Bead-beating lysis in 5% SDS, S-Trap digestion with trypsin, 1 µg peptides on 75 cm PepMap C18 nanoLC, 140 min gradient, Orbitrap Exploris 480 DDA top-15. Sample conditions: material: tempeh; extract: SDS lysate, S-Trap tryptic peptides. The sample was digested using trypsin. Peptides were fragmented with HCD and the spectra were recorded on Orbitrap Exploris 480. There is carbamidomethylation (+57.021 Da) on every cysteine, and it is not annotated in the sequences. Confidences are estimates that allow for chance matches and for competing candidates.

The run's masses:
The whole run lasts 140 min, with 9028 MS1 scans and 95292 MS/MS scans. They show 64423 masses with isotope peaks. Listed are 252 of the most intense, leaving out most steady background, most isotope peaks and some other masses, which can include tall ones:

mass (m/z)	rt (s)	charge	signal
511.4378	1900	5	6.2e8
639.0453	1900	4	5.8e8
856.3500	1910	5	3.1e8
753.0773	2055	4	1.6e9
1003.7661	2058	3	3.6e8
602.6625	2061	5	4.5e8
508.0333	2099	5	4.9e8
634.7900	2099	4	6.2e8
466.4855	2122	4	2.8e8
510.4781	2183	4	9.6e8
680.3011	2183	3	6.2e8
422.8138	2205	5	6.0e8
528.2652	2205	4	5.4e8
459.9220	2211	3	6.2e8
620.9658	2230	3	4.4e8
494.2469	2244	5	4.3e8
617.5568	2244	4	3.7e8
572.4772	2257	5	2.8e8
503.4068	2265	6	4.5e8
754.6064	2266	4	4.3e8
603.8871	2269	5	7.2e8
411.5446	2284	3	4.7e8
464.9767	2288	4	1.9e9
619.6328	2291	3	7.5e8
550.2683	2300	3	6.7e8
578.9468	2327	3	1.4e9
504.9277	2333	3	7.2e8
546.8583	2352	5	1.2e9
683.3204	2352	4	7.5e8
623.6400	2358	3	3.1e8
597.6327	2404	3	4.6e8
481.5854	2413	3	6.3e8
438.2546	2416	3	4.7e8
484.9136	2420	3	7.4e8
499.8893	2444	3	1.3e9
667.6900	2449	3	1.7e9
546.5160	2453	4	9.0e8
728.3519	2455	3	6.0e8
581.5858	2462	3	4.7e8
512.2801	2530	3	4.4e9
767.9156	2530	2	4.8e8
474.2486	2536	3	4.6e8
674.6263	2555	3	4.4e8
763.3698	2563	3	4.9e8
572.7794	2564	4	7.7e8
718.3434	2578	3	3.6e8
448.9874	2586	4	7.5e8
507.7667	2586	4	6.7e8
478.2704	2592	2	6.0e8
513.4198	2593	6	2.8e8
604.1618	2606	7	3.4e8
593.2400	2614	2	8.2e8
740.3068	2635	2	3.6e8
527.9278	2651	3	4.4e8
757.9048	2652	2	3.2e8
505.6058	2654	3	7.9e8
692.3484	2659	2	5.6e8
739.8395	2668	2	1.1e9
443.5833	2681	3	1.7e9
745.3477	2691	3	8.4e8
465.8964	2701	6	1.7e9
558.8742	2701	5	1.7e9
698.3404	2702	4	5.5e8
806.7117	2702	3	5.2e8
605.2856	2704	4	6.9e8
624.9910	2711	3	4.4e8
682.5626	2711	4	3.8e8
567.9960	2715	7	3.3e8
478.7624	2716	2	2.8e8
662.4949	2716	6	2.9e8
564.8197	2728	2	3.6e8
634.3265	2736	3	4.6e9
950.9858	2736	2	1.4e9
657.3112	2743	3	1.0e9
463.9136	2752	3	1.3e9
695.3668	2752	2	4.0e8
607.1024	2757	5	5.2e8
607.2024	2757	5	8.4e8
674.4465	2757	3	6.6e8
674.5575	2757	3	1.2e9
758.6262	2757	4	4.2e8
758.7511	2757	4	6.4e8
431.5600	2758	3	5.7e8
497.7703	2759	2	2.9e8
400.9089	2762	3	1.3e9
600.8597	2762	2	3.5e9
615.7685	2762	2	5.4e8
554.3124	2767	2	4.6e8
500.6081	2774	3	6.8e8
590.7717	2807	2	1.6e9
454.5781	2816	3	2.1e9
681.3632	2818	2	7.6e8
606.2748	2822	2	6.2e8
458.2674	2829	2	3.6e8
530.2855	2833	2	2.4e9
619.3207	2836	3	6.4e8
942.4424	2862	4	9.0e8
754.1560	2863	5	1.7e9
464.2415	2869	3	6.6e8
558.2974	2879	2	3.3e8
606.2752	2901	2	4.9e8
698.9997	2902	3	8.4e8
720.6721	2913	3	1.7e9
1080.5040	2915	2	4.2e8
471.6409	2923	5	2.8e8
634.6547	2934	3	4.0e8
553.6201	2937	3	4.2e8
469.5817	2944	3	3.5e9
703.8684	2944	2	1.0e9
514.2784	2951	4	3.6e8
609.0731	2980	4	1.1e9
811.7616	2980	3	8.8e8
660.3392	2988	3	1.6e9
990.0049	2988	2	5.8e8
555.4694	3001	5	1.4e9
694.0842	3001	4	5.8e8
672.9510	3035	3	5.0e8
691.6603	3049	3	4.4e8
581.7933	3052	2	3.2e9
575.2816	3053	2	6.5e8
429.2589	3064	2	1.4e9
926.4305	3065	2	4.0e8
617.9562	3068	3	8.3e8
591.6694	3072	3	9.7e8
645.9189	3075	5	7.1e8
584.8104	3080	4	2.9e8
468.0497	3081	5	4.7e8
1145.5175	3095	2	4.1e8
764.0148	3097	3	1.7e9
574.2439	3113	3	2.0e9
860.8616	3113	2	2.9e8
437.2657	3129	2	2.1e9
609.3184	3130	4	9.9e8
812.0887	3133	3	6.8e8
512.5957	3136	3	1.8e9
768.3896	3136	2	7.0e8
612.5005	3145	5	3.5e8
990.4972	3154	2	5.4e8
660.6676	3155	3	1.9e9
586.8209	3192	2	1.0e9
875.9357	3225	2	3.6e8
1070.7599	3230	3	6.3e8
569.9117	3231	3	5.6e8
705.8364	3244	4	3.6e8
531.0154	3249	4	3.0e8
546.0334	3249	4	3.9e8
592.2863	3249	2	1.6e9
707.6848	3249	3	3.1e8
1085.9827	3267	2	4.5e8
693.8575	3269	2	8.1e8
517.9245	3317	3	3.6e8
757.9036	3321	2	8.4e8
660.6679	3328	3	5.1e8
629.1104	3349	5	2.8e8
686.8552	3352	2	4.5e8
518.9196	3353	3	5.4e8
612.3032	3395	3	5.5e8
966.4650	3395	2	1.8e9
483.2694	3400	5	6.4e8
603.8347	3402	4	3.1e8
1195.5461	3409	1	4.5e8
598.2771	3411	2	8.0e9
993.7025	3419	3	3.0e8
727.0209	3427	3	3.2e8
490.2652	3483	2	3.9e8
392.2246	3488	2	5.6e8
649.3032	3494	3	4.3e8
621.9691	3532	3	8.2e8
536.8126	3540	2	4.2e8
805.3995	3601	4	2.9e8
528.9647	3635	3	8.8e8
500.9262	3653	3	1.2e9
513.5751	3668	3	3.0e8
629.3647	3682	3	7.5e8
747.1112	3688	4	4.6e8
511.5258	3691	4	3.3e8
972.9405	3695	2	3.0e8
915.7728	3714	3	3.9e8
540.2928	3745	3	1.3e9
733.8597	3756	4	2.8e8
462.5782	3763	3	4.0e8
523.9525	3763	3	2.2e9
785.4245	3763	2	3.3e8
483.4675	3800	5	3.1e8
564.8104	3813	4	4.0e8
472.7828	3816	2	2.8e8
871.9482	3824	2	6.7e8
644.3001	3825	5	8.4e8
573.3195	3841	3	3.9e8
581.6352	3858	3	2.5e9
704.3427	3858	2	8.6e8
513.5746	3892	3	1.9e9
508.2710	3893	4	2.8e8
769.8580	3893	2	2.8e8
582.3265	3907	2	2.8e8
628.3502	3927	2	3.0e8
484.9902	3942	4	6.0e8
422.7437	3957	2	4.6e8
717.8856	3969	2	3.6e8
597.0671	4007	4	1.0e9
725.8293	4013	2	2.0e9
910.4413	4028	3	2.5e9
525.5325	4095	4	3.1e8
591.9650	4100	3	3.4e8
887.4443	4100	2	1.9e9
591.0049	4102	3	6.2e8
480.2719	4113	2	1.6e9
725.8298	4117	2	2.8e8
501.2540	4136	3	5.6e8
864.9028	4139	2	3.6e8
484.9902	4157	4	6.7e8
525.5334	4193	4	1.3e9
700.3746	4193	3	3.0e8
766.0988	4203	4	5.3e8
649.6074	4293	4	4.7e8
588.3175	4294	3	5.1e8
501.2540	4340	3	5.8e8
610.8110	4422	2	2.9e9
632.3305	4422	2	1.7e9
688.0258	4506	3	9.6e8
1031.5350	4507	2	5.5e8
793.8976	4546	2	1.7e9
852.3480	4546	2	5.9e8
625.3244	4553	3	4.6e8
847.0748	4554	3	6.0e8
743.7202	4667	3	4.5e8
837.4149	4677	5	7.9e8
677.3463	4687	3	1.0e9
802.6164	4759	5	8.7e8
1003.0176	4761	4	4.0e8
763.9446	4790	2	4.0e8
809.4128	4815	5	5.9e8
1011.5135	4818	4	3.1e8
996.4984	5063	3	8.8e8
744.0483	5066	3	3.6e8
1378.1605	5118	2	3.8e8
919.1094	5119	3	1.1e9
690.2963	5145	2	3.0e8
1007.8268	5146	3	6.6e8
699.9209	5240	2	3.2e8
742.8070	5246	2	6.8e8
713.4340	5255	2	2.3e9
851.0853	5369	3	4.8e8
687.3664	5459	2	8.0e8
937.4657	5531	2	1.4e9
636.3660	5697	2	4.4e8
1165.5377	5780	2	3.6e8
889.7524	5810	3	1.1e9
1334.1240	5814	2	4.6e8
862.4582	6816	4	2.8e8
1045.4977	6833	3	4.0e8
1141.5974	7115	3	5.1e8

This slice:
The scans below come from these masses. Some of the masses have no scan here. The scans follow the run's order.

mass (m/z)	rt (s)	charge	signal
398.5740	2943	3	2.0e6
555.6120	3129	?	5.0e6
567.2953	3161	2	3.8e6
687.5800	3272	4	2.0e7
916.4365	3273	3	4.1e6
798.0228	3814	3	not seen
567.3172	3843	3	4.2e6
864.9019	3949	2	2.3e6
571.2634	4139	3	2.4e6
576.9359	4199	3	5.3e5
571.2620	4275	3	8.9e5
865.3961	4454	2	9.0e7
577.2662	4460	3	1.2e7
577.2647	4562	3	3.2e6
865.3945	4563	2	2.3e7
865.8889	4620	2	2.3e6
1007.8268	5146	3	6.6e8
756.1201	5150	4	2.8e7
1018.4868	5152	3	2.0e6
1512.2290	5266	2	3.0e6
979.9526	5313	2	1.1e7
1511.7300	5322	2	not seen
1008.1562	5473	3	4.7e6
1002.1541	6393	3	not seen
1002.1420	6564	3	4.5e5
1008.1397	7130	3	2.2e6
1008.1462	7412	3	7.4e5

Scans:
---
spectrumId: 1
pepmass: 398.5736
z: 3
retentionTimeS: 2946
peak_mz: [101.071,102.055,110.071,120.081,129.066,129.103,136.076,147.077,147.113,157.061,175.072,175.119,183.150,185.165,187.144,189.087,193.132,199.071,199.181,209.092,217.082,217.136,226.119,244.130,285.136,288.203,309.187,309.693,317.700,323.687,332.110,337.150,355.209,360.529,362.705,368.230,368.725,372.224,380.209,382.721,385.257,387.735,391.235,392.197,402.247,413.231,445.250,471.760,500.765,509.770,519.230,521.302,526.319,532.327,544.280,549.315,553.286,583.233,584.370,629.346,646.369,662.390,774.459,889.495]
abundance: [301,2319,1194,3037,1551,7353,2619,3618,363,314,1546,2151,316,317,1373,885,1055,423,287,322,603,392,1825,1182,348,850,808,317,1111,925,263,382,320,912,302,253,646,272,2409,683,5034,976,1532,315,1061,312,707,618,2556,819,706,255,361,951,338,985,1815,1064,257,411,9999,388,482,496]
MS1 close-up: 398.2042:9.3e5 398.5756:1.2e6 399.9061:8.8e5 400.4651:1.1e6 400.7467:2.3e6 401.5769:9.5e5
Possible sequences:
- KKELYFPLR | almost certain
Peak labels:
mz,ion
102.06,immonium E
120.08,immonium F
129.10,b2++
136.08,immonium Y
175.12,y1
193.13,y3++
288.20,y2
368.23,b3-H2O
385.26,y3
445.25,b7-NH3++
532.33,y4
662.39,b5

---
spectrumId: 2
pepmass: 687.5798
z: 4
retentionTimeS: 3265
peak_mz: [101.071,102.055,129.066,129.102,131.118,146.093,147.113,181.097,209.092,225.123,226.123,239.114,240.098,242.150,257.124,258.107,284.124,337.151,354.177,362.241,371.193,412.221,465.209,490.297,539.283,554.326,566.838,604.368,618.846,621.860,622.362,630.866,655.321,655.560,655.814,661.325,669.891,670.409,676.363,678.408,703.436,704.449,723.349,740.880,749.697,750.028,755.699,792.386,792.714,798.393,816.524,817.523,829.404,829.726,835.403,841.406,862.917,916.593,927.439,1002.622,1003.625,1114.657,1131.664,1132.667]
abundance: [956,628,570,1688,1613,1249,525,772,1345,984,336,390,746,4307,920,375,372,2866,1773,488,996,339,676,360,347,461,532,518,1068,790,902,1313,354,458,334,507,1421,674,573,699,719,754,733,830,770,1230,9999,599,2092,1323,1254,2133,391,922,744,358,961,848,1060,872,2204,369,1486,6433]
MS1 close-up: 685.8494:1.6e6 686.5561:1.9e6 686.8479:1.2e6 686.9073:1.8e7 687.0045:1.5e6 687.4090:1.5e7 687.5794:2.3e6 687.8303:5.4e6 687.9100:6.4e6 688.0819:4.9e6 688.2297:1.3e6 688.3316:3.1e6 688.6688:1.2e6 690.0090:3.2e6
Possible sequences:
- EPQQPGEKEEDEDEQPRPIPFPR | almost certain
Peak labels:
mz,ion
101.07,immonium Q
102.06,a1
209.09,b2-H2O
284.12,int(PGE)
337.15,b3-H2O
354.18,int(PQQ)
412.22,int(PGEK)
465.21,b4-H2O
490.30,y8++
554.33,y9++
618.85,y10++
655.32,y22++++
661.33,y16+++
676.36,y11++
723.35,y18+++
740.88,y12++
755.70,y19+++
798.39,y13++
862.92,y14++
927.44,y15++

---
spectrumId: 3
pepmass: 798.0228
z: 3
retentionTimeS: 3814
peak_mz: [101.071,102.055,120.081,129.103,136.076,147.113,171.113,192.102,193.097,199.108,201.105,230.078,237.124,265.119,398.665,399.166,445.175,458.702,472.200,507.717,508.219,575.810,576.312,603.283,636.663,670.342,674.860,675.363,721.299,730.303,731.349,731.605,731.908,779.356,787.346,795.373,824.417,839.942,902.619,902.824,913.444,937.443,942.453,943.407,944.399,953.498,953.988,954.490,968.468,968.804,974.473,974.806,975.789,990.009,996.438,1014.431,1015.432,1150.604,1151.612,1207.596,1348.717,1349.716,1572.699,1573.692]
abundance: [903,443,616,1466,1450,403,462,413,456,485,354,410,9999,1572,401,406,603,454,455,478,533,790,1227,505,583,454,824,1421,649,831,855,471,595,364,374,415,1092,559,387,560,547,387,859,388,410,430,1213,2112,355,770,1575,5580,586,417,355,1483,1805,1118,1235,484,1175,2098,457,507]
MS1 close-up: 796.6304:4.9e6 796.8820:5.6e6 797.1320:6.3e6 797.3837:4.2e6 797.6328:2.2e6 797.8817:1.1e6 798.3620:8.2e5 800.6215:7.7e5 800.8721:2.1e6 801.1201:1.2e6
Possible sequences:
- DNTAESMEYGKDIAANAYDQGK with an M+1 precursor | about even
Peak labels:
mz,ion
101.07,immonium Q
102.06,immonium E
129.10,y1-H2O
136.08,immonium Y
147.11,y1
230.08,b2
795.37,y7
937.44,y9

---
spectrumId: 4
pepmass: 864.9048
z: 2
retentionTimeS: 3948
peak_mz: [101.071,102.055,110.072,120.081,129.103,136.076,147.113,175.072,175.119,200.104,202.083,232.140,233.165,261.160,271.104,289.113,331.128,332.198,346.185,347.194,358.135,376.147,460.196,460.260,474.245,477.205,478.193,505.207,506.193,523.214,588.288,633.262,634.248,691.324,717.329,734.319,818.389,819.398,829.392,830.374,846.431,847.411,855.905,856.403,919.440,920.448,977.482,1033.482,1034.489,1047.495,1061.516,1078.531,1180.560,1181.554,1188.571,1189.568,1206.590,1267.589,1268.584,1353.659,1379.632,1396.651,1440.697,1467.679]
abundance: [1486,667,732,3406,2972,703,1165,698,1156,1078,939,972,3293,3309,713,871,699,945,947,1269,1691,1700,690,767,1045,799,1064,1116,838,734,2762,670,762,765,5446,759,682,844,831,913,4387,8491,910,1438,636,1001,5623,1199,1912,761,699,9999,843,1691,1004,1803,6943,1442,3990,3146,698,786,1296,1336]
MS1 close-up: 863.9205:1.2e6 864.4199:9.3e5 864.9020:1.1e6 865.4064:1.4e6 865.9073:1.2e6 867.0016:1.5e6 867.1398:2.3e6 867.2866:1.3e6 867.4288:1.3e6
Possible sequences:
- SSNSFQTLFENQNGR | almost certain
Peak labels:
mz,ion
101.07,immonium Q
102.06,immonium E
120.08,immonium F
175.07,b2
175.12,y1
202.08,int(SN)
232.14,y2
233.17,int(LF-CO)
261.16,int(LF)
271.10,b3-H2O
289.11,b3
346.19,y3
358.14,b4-H2O
376.15,b4
474.25,y4
505.21,b5-H2O
506.19,b5-NH3
523.21,b5
588.29,y5
633.26,b6-H2O
634.25,b6-NH3
717.33,y6
734.32,b7-H2O
855.91,precursor-H2O++
856.40,precursor-H2O++ iso1
977.48,y8
1078.53,y9
1188.57,y10-H2O
1189.57,y10-NH3
1206.59,y10
1353.66,y11
1440.70,y12

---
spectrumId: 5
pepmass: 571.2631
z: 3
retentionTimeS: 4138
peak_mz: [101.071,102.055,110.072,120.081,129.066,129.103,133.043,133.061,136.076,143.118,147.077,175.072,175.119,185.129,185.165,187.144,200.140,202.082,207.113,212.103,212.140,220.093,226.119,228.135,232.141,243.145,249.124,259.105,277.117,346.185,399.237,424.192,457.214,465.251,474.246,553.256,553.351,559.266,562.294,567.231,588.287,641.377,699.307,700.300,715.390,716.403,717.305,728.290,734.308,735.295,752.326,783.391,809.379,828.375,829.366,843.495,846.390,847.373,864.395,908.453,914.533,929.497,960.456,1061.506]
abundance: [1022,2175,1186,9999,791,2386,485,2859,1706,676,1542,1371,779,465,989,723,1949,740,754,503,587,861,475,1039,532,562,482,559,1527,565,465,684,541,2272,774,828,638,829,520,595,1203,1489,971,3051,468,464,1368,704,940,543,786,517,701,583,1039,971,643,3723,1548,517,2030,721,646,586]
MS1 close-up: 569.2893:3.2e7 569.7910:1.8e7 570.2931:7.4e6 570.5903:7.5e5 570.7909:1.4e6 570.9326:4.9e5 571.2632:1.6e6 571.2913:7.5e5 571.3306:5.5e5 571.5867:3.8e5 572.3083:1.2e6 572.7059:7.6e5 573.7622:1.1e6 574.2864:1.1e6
Possible sequences: no reliable match

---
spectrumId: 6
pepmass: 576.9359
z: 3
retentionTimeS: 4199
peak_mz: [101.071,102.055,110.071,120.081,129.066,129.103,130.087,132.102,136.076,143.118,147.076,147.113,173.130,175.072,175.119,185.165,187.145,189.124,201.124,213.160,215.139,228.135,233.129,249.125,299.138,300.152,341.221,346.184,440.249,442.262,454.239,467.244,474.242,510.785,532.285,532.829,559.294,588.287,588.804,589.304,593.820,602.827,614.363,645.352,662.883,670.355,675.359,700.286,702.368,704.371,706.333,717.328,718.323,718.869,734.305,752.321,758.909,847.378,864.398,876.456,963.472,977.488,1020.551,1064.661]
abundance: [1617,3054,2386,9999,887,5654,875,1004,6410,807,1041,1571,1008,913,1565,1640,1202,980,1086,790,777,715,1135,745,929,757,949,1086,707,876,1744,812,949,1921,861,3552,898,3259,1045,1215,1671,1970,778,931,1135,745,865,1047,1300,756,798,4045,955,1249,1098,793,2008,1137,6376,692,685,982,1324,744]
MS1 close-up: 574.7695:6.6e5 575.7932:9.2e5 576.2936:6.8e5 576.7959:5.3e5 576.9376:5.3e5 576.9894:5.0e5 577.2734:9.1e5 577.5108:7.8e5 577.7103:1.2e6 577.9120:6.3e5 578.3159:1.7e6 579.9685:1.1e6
Same neutral mass as scan 4, at another charge, but 4 min later. The peaks in common include that scan's b2, y1, y3, y4, y5, y6 and y8.
Possible sequences:
- SSNSFQTLFENQNGR | almost certain
Peak labels:
mz,ion
101.07,immonium Q
102.06,immonium E
120.08,immonium F
147.08,a2
175.07,b2
175.12,y1
346.18,y3
474.24,y4
588.29,y5
717.33,y6
734.31,b7-H2O
752.32,b7
864.40,y7
977.49,y8

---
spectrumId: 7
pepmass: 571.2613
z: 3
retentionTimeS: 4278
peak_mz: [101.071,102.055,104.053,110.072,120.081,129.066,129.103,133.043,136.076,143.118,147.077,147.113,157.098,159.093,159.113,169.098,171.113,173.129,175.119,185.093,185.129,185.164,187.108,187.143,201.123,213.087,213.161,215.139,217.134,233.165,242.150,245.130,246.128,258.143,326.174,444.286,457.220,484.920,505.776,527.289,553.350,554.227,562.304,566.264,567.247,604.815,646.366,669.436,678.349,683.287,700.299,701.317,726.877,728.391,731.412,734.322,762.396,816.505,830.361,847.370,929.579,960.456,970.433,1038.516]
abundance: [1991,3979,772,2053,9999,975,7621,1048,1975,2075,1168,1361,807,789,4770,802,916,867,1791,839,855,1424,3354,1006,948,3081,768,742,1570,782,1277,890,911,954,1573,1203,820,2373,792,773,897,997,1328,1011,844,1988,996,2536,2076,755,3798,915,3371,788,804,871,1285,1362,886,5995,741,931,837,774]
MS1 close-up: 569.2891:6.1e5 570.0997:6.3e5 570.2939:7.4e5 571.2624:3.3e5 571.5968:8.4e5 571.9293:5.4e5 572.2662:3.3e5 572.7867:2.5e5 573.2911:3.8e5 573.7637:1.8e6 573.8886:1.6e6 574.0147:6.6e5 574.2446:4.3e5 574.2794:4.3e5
Possible sequences:
- SSNSFQTLFENQN(-17.03)GR | less likely
- SSNSFQTLFEN(-17.03)QNGR | less likely
- SSNSFQTLFENQ(-17.03)NGR | less likely
Positional isomers that this scan does not fully resolve.
Peak labels (top candidate):
mz,ion
101.07,immonium Q
102.06,immonium E
120.08,immonium F
147.08,a2
175.12,y1
457.22,y4
554.23,y5-NH3
700.30,y6
847.37,y7
960.46,y8

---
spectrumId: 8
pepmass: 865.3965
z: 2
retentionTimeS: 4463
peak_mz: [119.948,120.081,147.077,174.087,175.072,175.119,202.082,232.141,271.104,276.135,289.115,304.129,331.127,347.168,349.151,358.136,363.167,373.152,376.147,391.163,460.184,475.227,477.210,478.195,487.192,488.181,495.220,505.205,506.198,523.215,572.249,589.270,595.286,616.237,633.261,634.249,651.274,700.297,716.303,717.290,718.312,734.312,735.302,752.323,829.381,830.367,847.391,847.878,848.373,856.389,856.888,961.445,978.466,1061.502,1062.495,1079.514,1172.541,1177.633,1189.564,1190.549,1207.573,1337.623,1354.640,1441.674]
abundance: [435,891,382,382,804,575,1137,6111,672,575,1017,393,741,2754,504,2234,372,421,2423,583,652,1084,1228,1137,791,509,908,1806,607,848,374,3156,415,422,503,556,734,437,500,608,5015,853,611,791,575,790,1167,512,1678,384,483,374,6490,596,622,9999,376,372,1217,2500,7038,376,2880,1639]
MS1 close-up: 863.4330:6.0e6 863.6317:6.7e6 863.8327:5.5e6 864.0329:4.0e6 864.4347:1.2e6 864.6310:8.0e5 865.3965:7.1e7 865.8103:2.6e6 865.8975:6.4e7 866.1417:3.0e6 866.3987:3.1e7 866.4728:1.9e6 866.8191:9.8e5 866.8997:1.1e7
Compared with scan 4, the neutral mass is about 0.98 Da heavier. Shared peaks include scan 4's b2, b3, b4, b5, y1 and y2. Moved by the same mass: scan 4's y3 to 347.17, y4 to 475.23, y5 to 589.27, y6 to 718.31, y8 to 978.47.
Possible sequences:
- SSNSFQTLFENQN(+0.98)GR | almost certain
Peak labels:
mz,ion
120.08,immonium F
147.08,a2
174.09,int(SN-CO)
175.07,b2
175.12,y1
202.08,int(SN)
232.14,y2
271.10,b3-H2O
276.14,int(FQ)
289.12,b3
347.17,y3
349.15,int(NSF)
358.14,b4-H2O
363.17,int(SFQ)
373.15,int(FEN-H2O)
376.15,b4
391.16,int(FEN)
475.23,y4
477.21,int(NSFQ)
495.22,a5
505.21,b5-H2O
523.22,b5
572.25,y5-NH3
589.27,y5
595.29,y10-H2O++
633.26,b6-H2O
634.25,b6-NH3
651.27,b6
700.30,y6-H2O
718.31,y6
734.31,b7-H2O
735.30,b7-NH3
752.32,b7
847.39,b8-H2O
848.37,b8-NH3
856.39,precursor-H2O++
856.89,precursor-NH3++
961.45,y8-NH3
978.47,y8
1061.50,y9-H2O
1062.50,y9-NH3
1079.51,y9
1189.56,y10-H2O
1190.55,y10-NH3
1207.57,y10
1337.62,y11-NH3
1354.64,y11
1441.67,y12

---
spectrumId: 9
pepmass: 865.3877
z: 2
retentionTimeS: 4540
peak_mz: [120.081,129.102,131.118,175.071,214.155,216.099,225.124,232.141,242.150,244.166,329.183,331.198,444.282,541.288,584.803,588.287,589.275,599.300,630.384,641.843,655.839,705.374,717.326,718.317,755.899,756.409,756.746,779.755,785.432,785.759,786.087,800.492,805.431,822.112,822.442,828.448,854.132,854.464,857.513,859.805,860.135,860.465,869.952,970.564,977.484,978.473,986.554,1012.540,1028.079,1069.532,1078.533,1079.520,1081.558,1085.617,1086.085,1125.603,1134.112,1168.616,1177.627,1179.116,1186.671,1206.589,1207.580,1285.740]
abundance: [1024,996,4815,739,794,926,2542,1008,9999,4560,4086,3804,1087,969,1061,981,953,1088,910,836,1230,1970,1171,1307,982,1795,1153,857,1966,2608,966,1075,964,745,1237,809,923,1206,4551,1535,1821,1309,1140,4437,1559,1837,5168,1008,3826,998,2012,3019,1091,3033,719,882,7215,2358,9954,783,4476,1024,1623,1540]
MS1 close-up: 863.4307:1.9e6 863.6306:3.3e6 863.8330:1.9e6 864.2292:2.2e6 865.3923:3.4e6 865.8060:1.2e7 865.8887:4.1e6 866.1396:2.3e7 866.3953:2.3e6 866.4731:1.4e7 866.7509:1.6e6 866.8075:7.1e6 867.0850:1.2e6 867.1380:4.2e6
Possible sequences:
- SSNSFQTLFENQN(+0.98)GR | about even
- SSNSFQTLFEN(+0.98)QNGR | less likely
- SSNSFQTLFENQ(+0.98)NGR | less likely
Positional isomers that this scan does not fully resolve.
Peak labels (top candidate):
mz,ion
120.08,immonium F
175.07,b2
232.14,y2
589.28,y5
718.32,y6
978.47,y8
1079.52,y9
1207.58,y10

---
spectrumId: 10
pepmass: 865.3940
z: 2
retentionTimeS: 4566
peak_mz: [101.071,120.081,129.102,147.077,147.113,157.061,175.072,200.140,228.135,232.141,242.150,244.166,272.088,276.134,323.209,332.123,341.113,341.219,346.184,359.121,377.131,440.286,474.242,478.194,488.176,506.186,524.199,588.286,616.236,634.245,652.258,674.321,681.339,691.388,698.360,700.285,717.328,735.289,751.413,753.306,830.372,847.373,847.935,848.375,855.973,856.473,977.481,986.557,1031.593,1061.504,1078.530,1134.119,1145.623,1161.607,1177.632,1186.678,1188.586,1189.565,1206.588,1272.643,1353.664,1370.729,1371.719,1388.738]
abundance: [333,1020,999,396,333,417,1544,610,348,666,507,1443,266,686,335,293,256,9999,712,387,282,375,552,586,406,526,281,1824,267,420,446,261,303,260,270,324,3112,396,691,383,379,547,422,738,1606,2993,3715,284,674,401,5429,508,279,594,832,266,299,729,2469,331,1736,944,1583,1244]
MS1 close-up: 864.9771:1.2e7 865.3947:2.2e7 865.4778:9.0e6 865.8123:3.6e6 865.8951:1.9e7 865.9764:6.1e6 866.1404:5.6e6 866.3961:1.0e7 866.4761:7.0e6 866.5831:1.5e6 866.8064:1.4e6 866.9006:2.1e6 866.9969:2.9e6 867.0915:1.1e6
Compared with scan 4, the neutral mass is about 0.98 Da heavier. Recurring here: that scan's y3, y4, y5, y6, y8, y9, y10 and y11. Moved by the same mass: that scan's b4 to 377.13, b5 to 524.20.
Possible sequences:
- SSN(+0.98)SFQTLFENQNGR | almost certain
Peak labels:
mz,ion
101.07,immonium Q
120.08,immonium F
147.08,a2
157.06,b2-H2O
175.07,b2
232.14,y2
272.09,b3-H2O
276.13,int(FQ)
346.18,y3
359.12,b4-H2O
377.13,b4
474.24,y4
478.19,int(N(+0.98)SFQ)
506.19,b5-H2O
524.20,b5
588.29,y5
634.25,b6-H2O
652.26,b6
717.33,y6
735.29,b7-H2O
753.31,b7
847.37,y7-NH3
848.38,b8-H2O
977.48,y8
1061.50,y9-NH3
1078.53,y9
1188.59,y10-H2O
1189.57,y10-NH3
1206.59,y10
1353.66,y11

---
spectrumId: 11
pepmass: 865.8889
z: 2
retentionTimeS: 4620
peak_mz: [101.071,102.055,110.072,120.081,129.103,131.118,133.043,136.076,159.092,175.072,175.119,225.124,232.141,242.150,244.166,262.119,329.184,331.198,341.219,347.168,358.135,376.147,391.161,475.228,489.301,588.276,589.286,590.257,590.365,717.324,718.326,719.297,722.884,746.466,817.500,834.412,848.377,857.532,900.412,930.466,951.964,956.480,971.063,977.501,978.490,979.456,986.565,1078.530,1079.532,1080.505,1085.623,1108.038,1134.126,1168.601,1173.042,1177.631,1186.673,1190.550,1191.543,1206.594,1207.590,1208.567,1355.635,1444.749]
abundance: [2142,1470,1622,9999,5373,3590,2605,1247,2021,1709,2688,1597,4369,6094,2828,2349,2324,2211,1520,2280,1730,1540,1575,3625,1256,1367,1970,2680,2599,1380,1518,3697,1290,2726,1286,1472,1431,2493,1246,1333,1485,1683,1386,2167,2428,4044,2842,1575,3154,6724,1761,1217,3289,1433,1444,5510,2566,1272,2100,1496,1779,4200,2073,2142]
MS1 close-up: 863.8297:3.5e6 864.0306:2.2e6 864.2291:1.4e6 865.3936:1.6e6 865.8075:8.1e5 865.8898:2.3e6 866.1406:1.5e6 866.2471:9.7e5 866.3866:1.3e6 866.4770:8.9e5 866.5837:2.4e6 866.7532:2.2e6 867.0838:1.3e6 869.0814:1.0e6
Against scan 8, the neutral mass is about 0.98 Da heavier. The peaks in common include that scan's b2, b4, y1, y2, y3 and y4. Moved by the same mass: scan 8's y5 to 590.26, y6 to 719.30, y8 to 979.46, y9 to 1080.51, y10 to 1208.57.
Possible sequences:
- SSNSFQTLFEN(+0.98)QN(+0.98)GR | highly likely
Peak labels:
mz,ion
101.07,immonium Q
102.06,immonium E
120.08,immonium F
175.07,b2
175.12,y1
232.14,y2
347.17,y3
358.14,b4-H2O
376.15,b4
475.23,y4
590.26,y5
719.30,y6
848.38,b8-NH3
979.46,y8
1080.51,y9
1190.55,y10-H2O
1191.54,y10-NH3
1208.57,y10
1355.64,y11

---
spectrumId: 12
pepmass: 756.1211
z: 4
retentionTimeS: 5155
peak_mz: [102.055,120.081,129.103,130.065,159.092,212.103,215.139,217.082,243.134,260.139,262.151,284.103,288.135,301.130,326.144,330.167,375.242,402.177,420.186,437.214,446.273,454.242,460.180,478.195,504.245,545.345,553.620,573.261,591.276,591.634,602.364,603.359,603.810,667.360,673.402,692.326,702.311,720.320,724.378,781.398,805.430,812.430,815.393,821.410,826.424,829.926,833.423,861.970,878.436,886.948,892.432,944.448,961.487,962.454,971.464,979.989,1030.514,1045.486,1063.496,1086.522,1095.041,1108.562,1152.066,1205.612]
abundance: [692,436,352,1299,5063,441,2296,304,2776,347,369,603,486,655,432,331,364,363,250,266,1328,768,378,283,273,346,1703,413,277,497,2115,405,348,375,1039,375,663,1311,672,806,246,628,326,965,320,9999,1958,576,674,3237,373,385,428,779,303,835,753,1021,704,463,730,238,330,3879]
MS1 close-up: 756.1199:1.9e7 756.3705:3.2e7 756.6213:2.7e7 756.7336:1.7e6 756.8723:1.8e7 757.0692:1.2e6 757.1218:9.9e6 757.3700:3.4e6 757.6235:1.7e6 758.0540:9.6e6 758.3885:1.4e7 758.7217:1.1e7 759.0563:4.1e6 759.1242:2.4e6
Possible sequences:
- IESEGGFIETWNPNNKPFQCAGVALSR | almost certain
Peak labels:
mz,ion
102.06,immonium E
120.08,immonium F
159.09,immonium W
212.10,int(NP)
215.14,a2
217.08,int(ES)
243.13,b2
260.14,int(TW-CO)
262.15,y2
288.14,int(TW)
301.13,int(WN)
326.14,int(NPN)
330.17,b3
375.24,y3
402.18,int(TWN)
446.27,y4
454.24,int(PNNK)
545.35,y5
553.62,y15+++
573.26,b6
591.63,y16+++
602.36,y6
667.36,y12++
673.40,y7
692.33,a7
702.31,b7-H2O
720.32,b7
724.38,y13++
781.40,y14++
815.39,b8-H2O
821.41,y15-NH3++
829.93,y15++
833.42,y8
878.44,y16-NH3++
886.95,y16++
944.45,b9-H2O
961.49,y9
962.45,b9
971.46,y17-NH3++
979.99,y17++
1030.51,y18++
1045.49,b10-H2O
1063.50,b10
1086.52,b19-NH3++
1095.04,y19++
1108.56,y10
1205.61,y11

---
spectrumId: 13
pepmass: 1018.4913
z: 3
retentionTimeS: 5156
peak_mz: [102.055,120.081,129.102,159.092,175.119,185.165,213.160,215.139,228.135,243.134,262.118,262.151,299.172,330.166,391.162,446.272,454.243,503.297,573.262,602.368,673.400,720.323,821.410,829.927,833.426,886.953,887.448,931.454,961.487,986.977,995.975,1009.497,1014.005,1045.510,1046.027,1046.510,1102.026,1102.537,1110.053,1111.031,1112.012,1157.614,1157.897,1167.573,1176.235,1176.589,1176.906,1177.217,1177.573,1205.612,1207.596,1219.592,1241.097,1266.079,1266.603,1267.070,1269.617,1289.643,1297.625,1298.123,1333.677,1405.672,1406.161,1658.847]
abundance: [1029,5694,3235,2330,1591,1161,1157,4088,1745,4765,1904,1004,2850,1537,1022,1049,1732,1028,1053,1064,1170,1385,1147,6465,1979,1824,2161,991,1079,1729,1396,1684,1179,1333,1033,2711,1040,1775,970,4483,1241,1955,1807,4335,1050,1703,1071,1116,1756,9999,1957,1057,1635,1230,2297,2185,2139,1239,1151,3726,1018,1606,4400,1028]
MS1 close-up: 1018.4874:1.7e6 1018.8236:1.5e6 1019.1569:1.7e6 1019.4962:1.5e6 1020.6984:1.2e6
Compared with scan 12, the neutral mass is about 32.00 Da heavier. The peaks in common include that scan's y4, y6, y7, y8, y9, y11, y15++ and y16++. Shifted by that mass, divided by the ion's charge: that scan's y17++ to 995.98, y18++ to 1046.51.
Possible sequences:
- IESEGGFIETW(+31.99)NPNNKPFQCAGVALSR | highly likely
Peak labels:
mz,ion
102.06,immonium E
120.08,immonium F
159.09,immonium W
175.12,y1
215.14,a2
228.14,int(AGV)
243.13,b2
262.12,int(GGF)
262.15,y2
299.17,int(AGVA)
330.17,b3
391.16,int(EGGF)
446.27,y4
454.24,int(PNNK)
602.37,y6
673.40,y7
720.32,b7
821.41,y15-NH3++
829.93,y15++
833.43,y8
886.95,y16++
887.45,y16++ iso1
961.49,y9
986.98,y17-H2O++
995.98,y17++
1046.51,y18++
1102.03,b19-H2O++
1102.54,b19-H2O++ iso1
1111.03,b19++
1167.57,y20++
1205.61,y11
1241.10,y21++
1269.62,y22++
1298.12,y23++
1406.16,y25++
1658.85,y15

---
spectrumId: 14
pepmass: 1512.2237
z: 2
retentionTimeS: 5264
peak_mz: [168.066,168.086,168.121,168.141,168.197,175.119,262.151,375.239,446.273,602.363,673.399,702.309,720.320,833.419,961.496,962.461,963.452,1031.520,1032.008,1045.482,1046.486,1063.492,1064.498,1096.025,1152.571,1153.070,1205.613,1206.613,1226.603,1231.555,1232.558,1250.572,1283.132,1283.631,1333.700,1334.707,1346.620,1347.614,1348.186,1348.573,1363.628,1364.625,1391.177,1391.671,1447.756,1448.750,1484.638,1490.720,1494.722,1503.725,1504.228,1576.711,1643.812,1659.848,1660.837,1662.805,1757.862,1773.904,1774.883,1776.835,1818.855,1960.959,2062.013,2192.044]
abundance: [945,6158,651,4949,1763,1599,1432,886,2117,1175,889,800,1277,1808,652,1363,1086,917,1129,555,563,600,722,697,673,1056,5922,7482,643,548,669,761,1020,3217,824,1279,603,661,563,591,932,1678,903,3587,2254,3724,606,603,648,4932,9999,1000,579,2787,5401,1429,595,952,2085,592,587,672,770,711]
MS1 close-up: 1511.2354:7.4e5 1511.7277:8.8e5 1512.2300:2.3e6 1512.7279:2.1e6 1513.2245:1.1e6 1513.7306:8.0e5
Relative to scan 12, the neutral mass is about 1.98 Da heavier. Shared peaks include scan 12's b10, y2, y3, y4, y6, y7, y9 and y11. Moved by the same mass, divided by the ion's charge: that scan's y18++ to 1031.52, y19++ to 1096.03.
Possible sequences:
- IESEGGFIETWNPN(+0.98)N(+0.98)KPFQCAGVALSR | more likely than not
- IESEGGFIETWN(+0.98)PN(+0.98)NKPFQCAGVALSR | less likely
Positional isomers that this scan does not fully resolve.
Peak labels (top candidate):
mz,ion
175.12,y1
262.15,y2
375.24,y3
446.27,y4
602.36,y6
673.40,y7
702.31,b7-H2O
720.32,b7
833.42,b8
961.50,y9
962.46,b9
1031.52,y18++
1045.48,b10-H2O
1046.49,b10-H2O iso1
1063.49,b10
1064.50,b10 iso1
1096.03,y19++
1152.57,y20++
1153.07,y20++ iso1
1205.61,y11
1206.61,y11 iso1
1231.56,b11-H2O
1232.56,b11-H2O iso1
1283.13,y23++
1333.70,y12
1334.71,y12 iso1
1346.62,b12-NH3
1347.61,y24++
1363.63,b12
1391.18,y25++
1448.75,y13
1503.73,precursor-NH3++
1504.23,precursor-NH3++ iso1
1643.81,y15-NH3
1660.84,y15
1757.86,y16-NH3
1774.88,y16
1818.86,b16
1960.96,y17
2062.01,y18

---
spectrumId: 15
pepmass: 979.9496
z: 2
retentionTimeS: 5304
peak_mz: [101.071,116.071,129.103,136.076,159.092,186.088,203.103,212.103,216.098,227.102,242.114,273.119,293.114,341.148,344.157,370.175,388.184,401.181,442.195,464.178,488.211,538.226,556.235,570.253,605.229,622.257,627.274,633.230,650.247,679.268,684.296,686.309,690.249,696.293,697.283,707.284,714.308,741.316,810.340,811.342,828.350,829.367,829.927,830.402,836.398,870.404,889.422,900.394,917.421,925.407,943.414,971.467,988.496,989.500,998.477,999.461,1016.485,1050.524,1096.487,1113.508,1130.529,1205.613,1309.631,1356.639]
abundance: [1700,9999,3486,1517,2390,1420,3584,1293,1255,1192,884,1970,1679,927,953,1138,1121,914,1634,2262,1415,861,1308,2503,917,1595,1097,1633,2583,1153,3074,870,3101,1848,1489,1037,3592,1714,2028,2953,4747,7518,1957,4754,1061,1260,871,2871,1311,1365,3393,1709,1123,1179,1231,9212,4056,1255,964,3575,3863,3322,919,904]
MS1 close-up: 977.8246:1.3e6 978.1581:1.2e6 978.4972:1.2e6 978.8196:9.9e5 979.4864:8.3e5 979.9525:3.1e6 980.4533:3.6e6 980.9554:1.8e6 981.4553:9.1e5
Possible sequences:
- YEGNWGPLVNPESQQGSP | almost certain
Peak labels:
mz,ion
101.07,immonium Q
116.07,y1
136.08,immonium Y
159.09,immonium W
186.09,int(QG)
203.10,y2
212.10,int(NP)
216.10,int(SQ)
227.10,int(PE)
242.11,y3-H2O
273.12,int(QGS)
293.11,b2
341.15,int(NPE)
344.16,int(SQQ)
370.18,y4-H2O
388.18,y4
401.18,int(SQQG)
442.20,int(PESQ)
464.18,b4
570.25,int(PESQQ)
627.27,int(PESQQG)
633.23,b5-NH3
690.25,b6-NH3
707.28,b6
714.31,y7-H2O
829.37,y8
889.42,a8
900.39,b8-NH3
917.42,b8
925.41,y9-H2O
943.41,y9
988.50,a9
989.50,a9 iso1
998.48,b9-H2O
999.46,b9-NH3
1016.49,b9
1113.51,b10-NH3
1130.53,b10
1309.63,y13

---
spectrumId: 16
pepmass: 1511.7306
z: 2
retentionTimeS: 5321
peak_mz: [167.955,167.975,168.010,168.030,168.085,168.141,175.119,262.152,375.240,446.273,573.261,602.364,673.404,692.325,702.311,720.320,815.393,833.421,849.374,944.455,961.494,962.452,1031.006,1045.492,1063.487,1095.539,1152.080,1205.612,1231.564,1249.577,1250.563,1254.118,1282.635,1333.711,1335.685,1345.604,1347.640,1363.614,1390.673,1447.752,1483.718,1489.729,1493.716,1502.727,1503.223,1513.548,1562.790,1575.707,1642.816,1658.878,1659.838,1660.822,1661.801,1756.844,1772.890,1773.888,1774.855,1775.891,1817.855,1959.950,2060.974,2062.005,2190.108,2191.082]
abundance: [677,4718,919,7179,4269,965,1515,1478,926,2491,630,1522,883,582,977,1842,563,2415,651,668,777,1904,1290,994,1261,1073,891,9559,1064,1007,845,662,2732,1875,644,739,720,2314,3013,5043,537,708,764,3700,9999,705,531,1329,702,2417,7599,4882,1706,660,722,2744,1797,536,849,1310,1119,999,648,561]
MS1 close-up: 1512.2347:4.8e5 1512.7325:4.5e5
Compared with scan 12, the neutral mass is about 0.99 Da heavier. The peaks in common include that scan's y2, y3, y4, y6, y7, y8, y9 and y11. Shifted by that mass, divided by the ion's charge: scan 12's y18++ to 1031.01, y19++ to 1095.54.
Possible sequences:
- IESEGGFIETWNPN(+0.98)NKPFQCAGVALSR | almost certain
Peak labels:
mz,ion
175.12,y1
262.15,y2
375.24,y3
446.27,y4
573.26,b6
602.36,y6
673.40,y7
692.33,a7
702.31,b7-H2O
720.32,b7
815.39,b8-H2O
833.42,y8
944.46,y9-NH3
961.49,y9
962.45,b9
1031.01,y18++
1045.49,b10-H2O
1063.49,b10
1095.54,y19++
1152.08,y20++
1205.61,y11
1231.56,b11-H2O
1249.58,b11
1254.12,y22++
1282.64,y23++
1333.71,y12
1345.60,b12-H2O
1363.61,b12
1390.67,y25++
1447.75,y13
1502.73,precursor-H2O++
1503.22,precursor-NH3++
1562.79,y14
1575.71,b14
1642.82,y15-NH3
1659.84,y15
1756.84,y16-NH3
1773.89,y16
1817.86,b16
1959.95,y17
2060.97,y18
2062.01,b18

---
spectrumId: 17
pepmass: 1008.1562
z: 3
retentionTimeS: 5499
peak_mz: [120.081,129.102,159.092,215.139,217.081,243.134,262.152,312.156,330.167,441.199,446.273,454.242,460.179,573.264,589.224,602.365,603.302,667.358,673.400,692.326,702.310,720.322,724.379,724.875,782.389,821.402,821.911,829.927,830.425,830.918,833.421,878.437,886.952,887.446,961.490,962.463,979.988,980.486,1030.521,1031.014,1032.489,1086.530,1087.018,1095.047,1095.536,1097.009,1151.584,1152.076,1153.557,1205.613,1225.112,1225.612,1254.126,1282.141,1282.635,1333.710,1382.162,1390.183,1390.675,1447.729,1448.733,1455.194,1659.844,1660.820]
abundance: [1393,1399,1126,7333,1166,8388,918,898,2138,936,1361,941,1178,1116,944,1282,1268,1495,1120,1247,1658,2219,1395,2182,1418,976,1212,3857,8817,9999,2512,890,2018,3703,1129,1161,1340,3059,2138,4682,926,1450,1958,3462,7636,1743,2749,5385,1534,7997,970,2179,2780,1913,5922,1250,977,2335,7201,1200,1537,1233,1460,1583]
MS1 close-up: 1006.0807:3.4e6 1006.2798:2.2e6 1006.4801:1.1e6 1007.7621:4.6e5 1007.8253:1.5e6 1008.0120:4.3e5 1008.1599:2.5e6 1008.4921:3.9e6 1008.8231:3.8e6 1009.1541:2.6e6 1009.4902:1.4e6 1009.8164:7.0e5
Same neutral mass as scan 16, in a different charge state, but 3 min later. A modification may sit on another residue here, which would move the fragments between the two sites. Recurring here: that scan's y12, y15, y18++, y19++, y20++, y22++, y23++ and y25++.
Possible sequences:
- IESEGGFIETWNPNN(+0.98)KPFQCAGVALSR | highly likely
- IESEGGFIETWNPN(+0.98)NKPFQCAGVALSR | less likely
Positional isomers that this scan does not fully resolve.
Peak labels (top candidate):
mz,ion
120.08,immonium F
159.09,immonium W
215.14,a2
243.13,b2
262.15,y2
312.16,b3-H2O
330.17,b3
441.20,b4-H2O
446.27,y4
573.26,b6
602.37,y6
603.30,y11++
667.36,y12++
673.40,y7
692.33,a7
702.31,b7-H2O
720.32,b7
724.88,y13++
821.40,y15-H2O++
821.91,y15-NH3++
830.43,y15++
833.42,y8
878.44,y16-H2O++
887.45,y16++
961.49,y9
962.46,b9
980.49,y17++
1031.01,y18++
1086.53,y19-H2O++
1087.02,b19-NH3++
1095.54,y19++
1152.08,y20++
1205.61,y11
1225.61,y21++
1254.13,y22++
1282.64,y23++
1333.71,y12
1382.16,y25-NH3++
1390.68,y25++
1448.73,y13
1455.19,y26++
1659.84,y15

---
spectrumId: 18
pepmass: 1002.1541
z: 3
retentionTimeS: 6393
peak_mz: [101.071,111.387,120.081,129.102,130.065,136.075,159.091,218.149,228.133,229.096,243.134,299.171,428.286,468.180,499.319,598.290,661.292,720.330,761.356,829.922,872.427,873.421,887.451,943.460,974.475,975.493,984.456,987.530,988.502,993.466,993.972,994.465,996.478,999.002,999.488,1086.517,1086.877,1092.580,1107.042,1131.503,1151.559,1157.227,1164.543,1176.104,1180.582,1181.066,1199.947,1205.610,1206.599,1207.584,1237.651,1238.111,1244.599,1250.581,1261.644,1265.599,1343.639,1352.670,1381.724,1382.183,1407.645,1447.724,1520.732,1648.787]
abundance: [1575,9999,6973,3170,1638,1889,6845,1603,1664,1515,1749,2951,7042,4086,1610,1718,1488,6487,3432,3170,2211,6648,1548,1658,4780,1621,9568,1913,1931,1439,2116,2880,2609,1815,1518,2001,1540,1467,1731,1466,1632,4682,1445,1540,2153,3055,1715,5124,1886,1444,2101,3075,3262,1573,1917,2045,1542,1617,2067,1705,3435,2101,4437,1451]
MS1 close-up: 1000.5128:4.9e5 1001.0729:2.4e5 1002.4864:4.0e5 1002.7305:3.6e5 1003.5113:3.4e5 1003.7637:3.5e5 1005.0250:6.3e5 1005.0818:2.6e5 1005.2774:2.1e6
Possible sequences:
- IESEGGFIETWN(-17.03)PNNKPFQCAGVALSR | less likely
Peak labels:
mz,ion
101.07,immonium Q
120.08,immonium F
159.09,immonium W
228.13,int(AGV)
243.13,b2
299.17,int(AGVA)
720.33,b7
829.92,y15++
943.46,y9-H2O
996.48,precursor-NH3+++
1086.52,b19++
1205.61,y11
1207.58,y21-H2O++
1447.72,y13

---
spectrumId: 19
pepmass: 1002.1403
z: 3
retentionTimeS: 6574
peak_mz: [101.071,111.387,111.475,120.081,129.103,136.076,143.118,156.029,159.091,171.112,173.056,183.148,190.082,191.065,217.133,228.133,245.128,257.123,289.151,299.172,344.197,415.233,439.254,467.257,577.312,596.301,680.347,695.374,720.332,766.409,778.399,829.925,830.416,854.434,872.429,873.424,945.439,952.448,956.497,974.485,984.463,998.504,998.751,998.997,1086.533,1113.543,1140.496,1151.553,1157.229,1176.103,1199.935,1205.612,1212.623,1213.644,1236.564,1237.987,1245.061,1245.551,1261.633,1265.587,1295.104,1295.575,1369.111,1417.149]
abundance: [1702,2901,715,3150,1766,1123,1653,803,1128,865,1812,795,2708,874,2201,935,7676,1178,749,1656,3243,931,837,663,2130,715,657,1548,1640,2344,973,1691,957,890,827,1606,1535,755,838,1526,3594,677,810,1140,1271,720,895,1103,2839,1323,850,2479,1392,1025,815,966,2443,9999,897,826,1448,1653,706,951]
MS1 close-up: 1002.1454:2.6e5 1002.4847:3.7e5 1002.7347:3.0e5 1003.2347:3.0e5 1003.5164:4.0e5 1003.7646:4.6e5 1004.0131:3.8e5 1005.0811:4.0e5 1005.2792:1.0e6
Possible sequences:
- IESEGGFIETWN(-17.03)PNNKPFQCAGVALSR | less likely
Peak labels:
mz,ion
101.07,immonium Q
120.08,immonium F
159.09,immonium W
245.13,y2-NH3
720.33,b7
829.93,y15++
1086.53,y19++
1205.61,y11

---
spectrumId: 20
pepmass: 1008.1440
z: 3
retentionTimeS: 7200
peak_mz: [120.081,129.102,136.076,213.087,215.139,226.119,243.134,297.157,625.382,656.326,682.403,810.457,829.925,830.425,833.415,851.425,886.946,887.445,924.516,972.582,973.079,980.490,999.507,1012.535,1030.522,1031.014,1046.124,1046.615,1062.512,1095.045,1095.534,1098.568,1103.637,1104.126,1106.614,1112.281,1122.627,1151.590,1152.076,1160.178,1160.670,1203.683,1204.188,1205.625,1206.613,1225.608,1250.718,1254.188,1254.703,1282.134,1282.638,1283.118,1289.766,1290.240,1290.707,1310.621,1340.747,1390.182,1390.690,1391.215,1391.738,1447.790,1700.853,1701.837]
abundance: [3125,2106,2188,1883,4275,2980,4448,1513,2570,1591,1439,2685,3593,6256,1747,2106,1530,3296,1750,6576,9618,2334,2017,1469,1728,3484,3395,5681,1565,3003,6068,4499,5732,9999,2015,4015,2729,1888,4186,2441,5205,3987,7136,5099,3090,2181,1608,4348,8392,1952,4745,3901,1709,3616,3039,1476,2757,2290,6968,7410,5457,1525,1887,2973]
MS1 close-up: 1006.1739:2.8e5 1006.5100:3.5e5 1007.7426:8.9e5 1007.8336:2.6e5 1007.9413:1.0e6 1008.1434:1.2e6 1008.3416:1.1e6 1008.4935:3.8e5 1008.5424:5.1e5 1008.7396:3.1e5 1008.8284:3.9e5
Possible sequences:
- IESEGGFIETWNPN(+0.98)NKPFQCAGVALSR | less likely
- IESEGGFIETWNPNN(+0.98)KPFQCAGVALSR | less likely
- IESEGGFIETWN(+0.98)PNNKPFQCAGVALSR | less likely
Positional isomers that this scan does not fully resolve.
Peak labels (top candidate):
mz,ion
120.08,immonium F
215.14,a2
243.13,b2
830.43,y15++
833.42,b8
887.45,y16++
980.49,y17++
1031.01,y18++
1095.53,y19++
1152.08,y20++
1205.63,y11
1225.61,y21++
1282.64,y23++
1390.69,y25++

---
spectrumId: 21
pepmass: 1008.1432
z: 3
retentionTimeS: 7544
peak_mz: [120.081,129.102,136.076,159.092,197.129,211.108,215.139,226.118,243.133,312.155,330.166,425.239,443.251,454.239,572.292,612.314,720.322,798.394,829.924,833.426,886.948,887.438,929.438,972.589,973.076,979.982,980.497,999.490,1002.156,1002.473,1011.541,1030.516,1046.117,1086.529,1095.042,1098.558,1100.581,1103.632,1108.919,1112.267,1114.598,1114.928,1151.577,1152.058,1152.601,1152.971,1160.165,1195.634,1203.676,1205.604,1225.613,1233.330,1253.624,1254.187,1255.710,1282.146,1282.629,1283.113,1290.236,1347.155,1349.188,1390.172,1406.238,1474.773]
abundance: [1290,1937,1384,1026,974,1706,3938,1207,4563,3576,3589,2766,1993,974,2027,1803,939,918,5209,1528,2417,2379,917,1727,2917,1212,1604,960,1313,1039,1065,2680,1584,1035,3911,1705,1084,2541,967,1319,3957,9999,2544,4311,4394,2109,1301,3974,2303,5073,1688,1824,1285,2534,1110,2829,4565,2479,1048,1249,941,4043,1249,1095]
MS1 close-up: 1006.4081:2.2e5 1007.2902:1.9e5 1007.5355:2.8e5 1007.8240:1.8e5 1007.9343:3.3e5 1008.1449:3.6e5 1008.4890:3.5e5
Possible sequences:
- IESEGGFIETWNPNNKPFQCAGVALSR with an M+1 precursor | highly likely
Peak labels:
mz,ion
120.08,immonium F
159.09,immonium W
215.14,a2
243.13,b2
312.16,b3-H2O
330.17,b3
454.24,int(PNNK)
720.32,b7
829.92,y15++
833.43,y8
886.95,y16++
979.98,y17++
1002.16,precursor-NH3+++
1030.52,y18++
1086.53,y19-NH3++
1095.04,y19++
1151.58,y20++
1205.60,y11
1253.62,y22++
1282.15,y23++
1390.17,y25++

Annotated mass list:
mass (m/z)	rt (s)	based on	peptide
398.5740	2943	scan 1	KKELYFPLR
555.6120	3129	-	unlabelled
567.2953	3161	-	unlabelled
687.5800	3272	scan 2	EPQQPGEKEEDEDEQPRPIPFPR
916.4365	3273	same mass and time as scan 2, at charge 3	EPQQPGEKEEDEDEQPRPIPFPR
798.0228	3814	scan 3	DNTAESMEYGKDIAANAYDQGK with an M+1 precursor (only a guess)
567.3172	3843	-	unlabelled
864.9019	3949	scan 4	SSNSFQTLFENQNGR
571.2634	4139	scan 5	unlabelled
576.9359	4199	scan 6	SSNSFQTLFENQNGR
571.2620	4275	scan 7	SSNSFQTLFENQN(-17.03)GR (only a guess)
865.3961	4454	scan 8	SSNSFQTLFENQN(+0.98)GR
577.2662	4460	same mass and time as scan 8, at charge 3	SSNSFQTLFENQN(+0.98)GR
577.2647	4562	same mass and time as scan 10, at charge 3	SSN(+0.98)SFQTLFENQNGR
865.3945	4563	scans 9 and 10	SSN(+0.98)SFQTLFENQNGR
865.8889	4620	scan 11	SSNSFQTLFEN(+0.98)QN(+0.98)GR
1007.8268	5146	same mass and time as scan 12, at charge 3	IESEGGFIETWNPNNKPFQCAGVALSR
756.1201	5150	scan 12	IESEGGFIETWNPNNKPFQCAGVALSR
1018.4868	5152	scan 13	IESEGGFIETW(+31.99)NPNNKPFQCAGVALSR
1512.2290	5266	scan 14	IESEGGFIETWNPN(+0.98)N(+0.98)KPFQCAGVALSR (uncertain)
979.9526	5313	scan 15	YEGNWGPLVNPESQQGSP
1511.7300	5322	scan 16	IESEGGFIETWNPN(+0.98)NKPFQCAGVALSR
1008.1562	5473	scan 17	IESEGGFIETWNPNN(+0.98)KPFQCAGVALSR (site uncertain)
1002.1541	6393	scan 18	IESEGGFIETWN(-17.03)PNNKPFQCAGVALSR (only a guess)
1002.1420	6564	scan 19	IESEGGFIETWN(-17.03)PNNKPFQCAGVALSR (only a guess)
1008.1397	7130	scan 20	IESEGGFIETWNPN(+0.98)NKPFQCAGVALSR (site uncertain)
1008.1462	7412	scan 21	IESEGGFIETWNPNNKPFQCAGVALSR with an M+1 precursor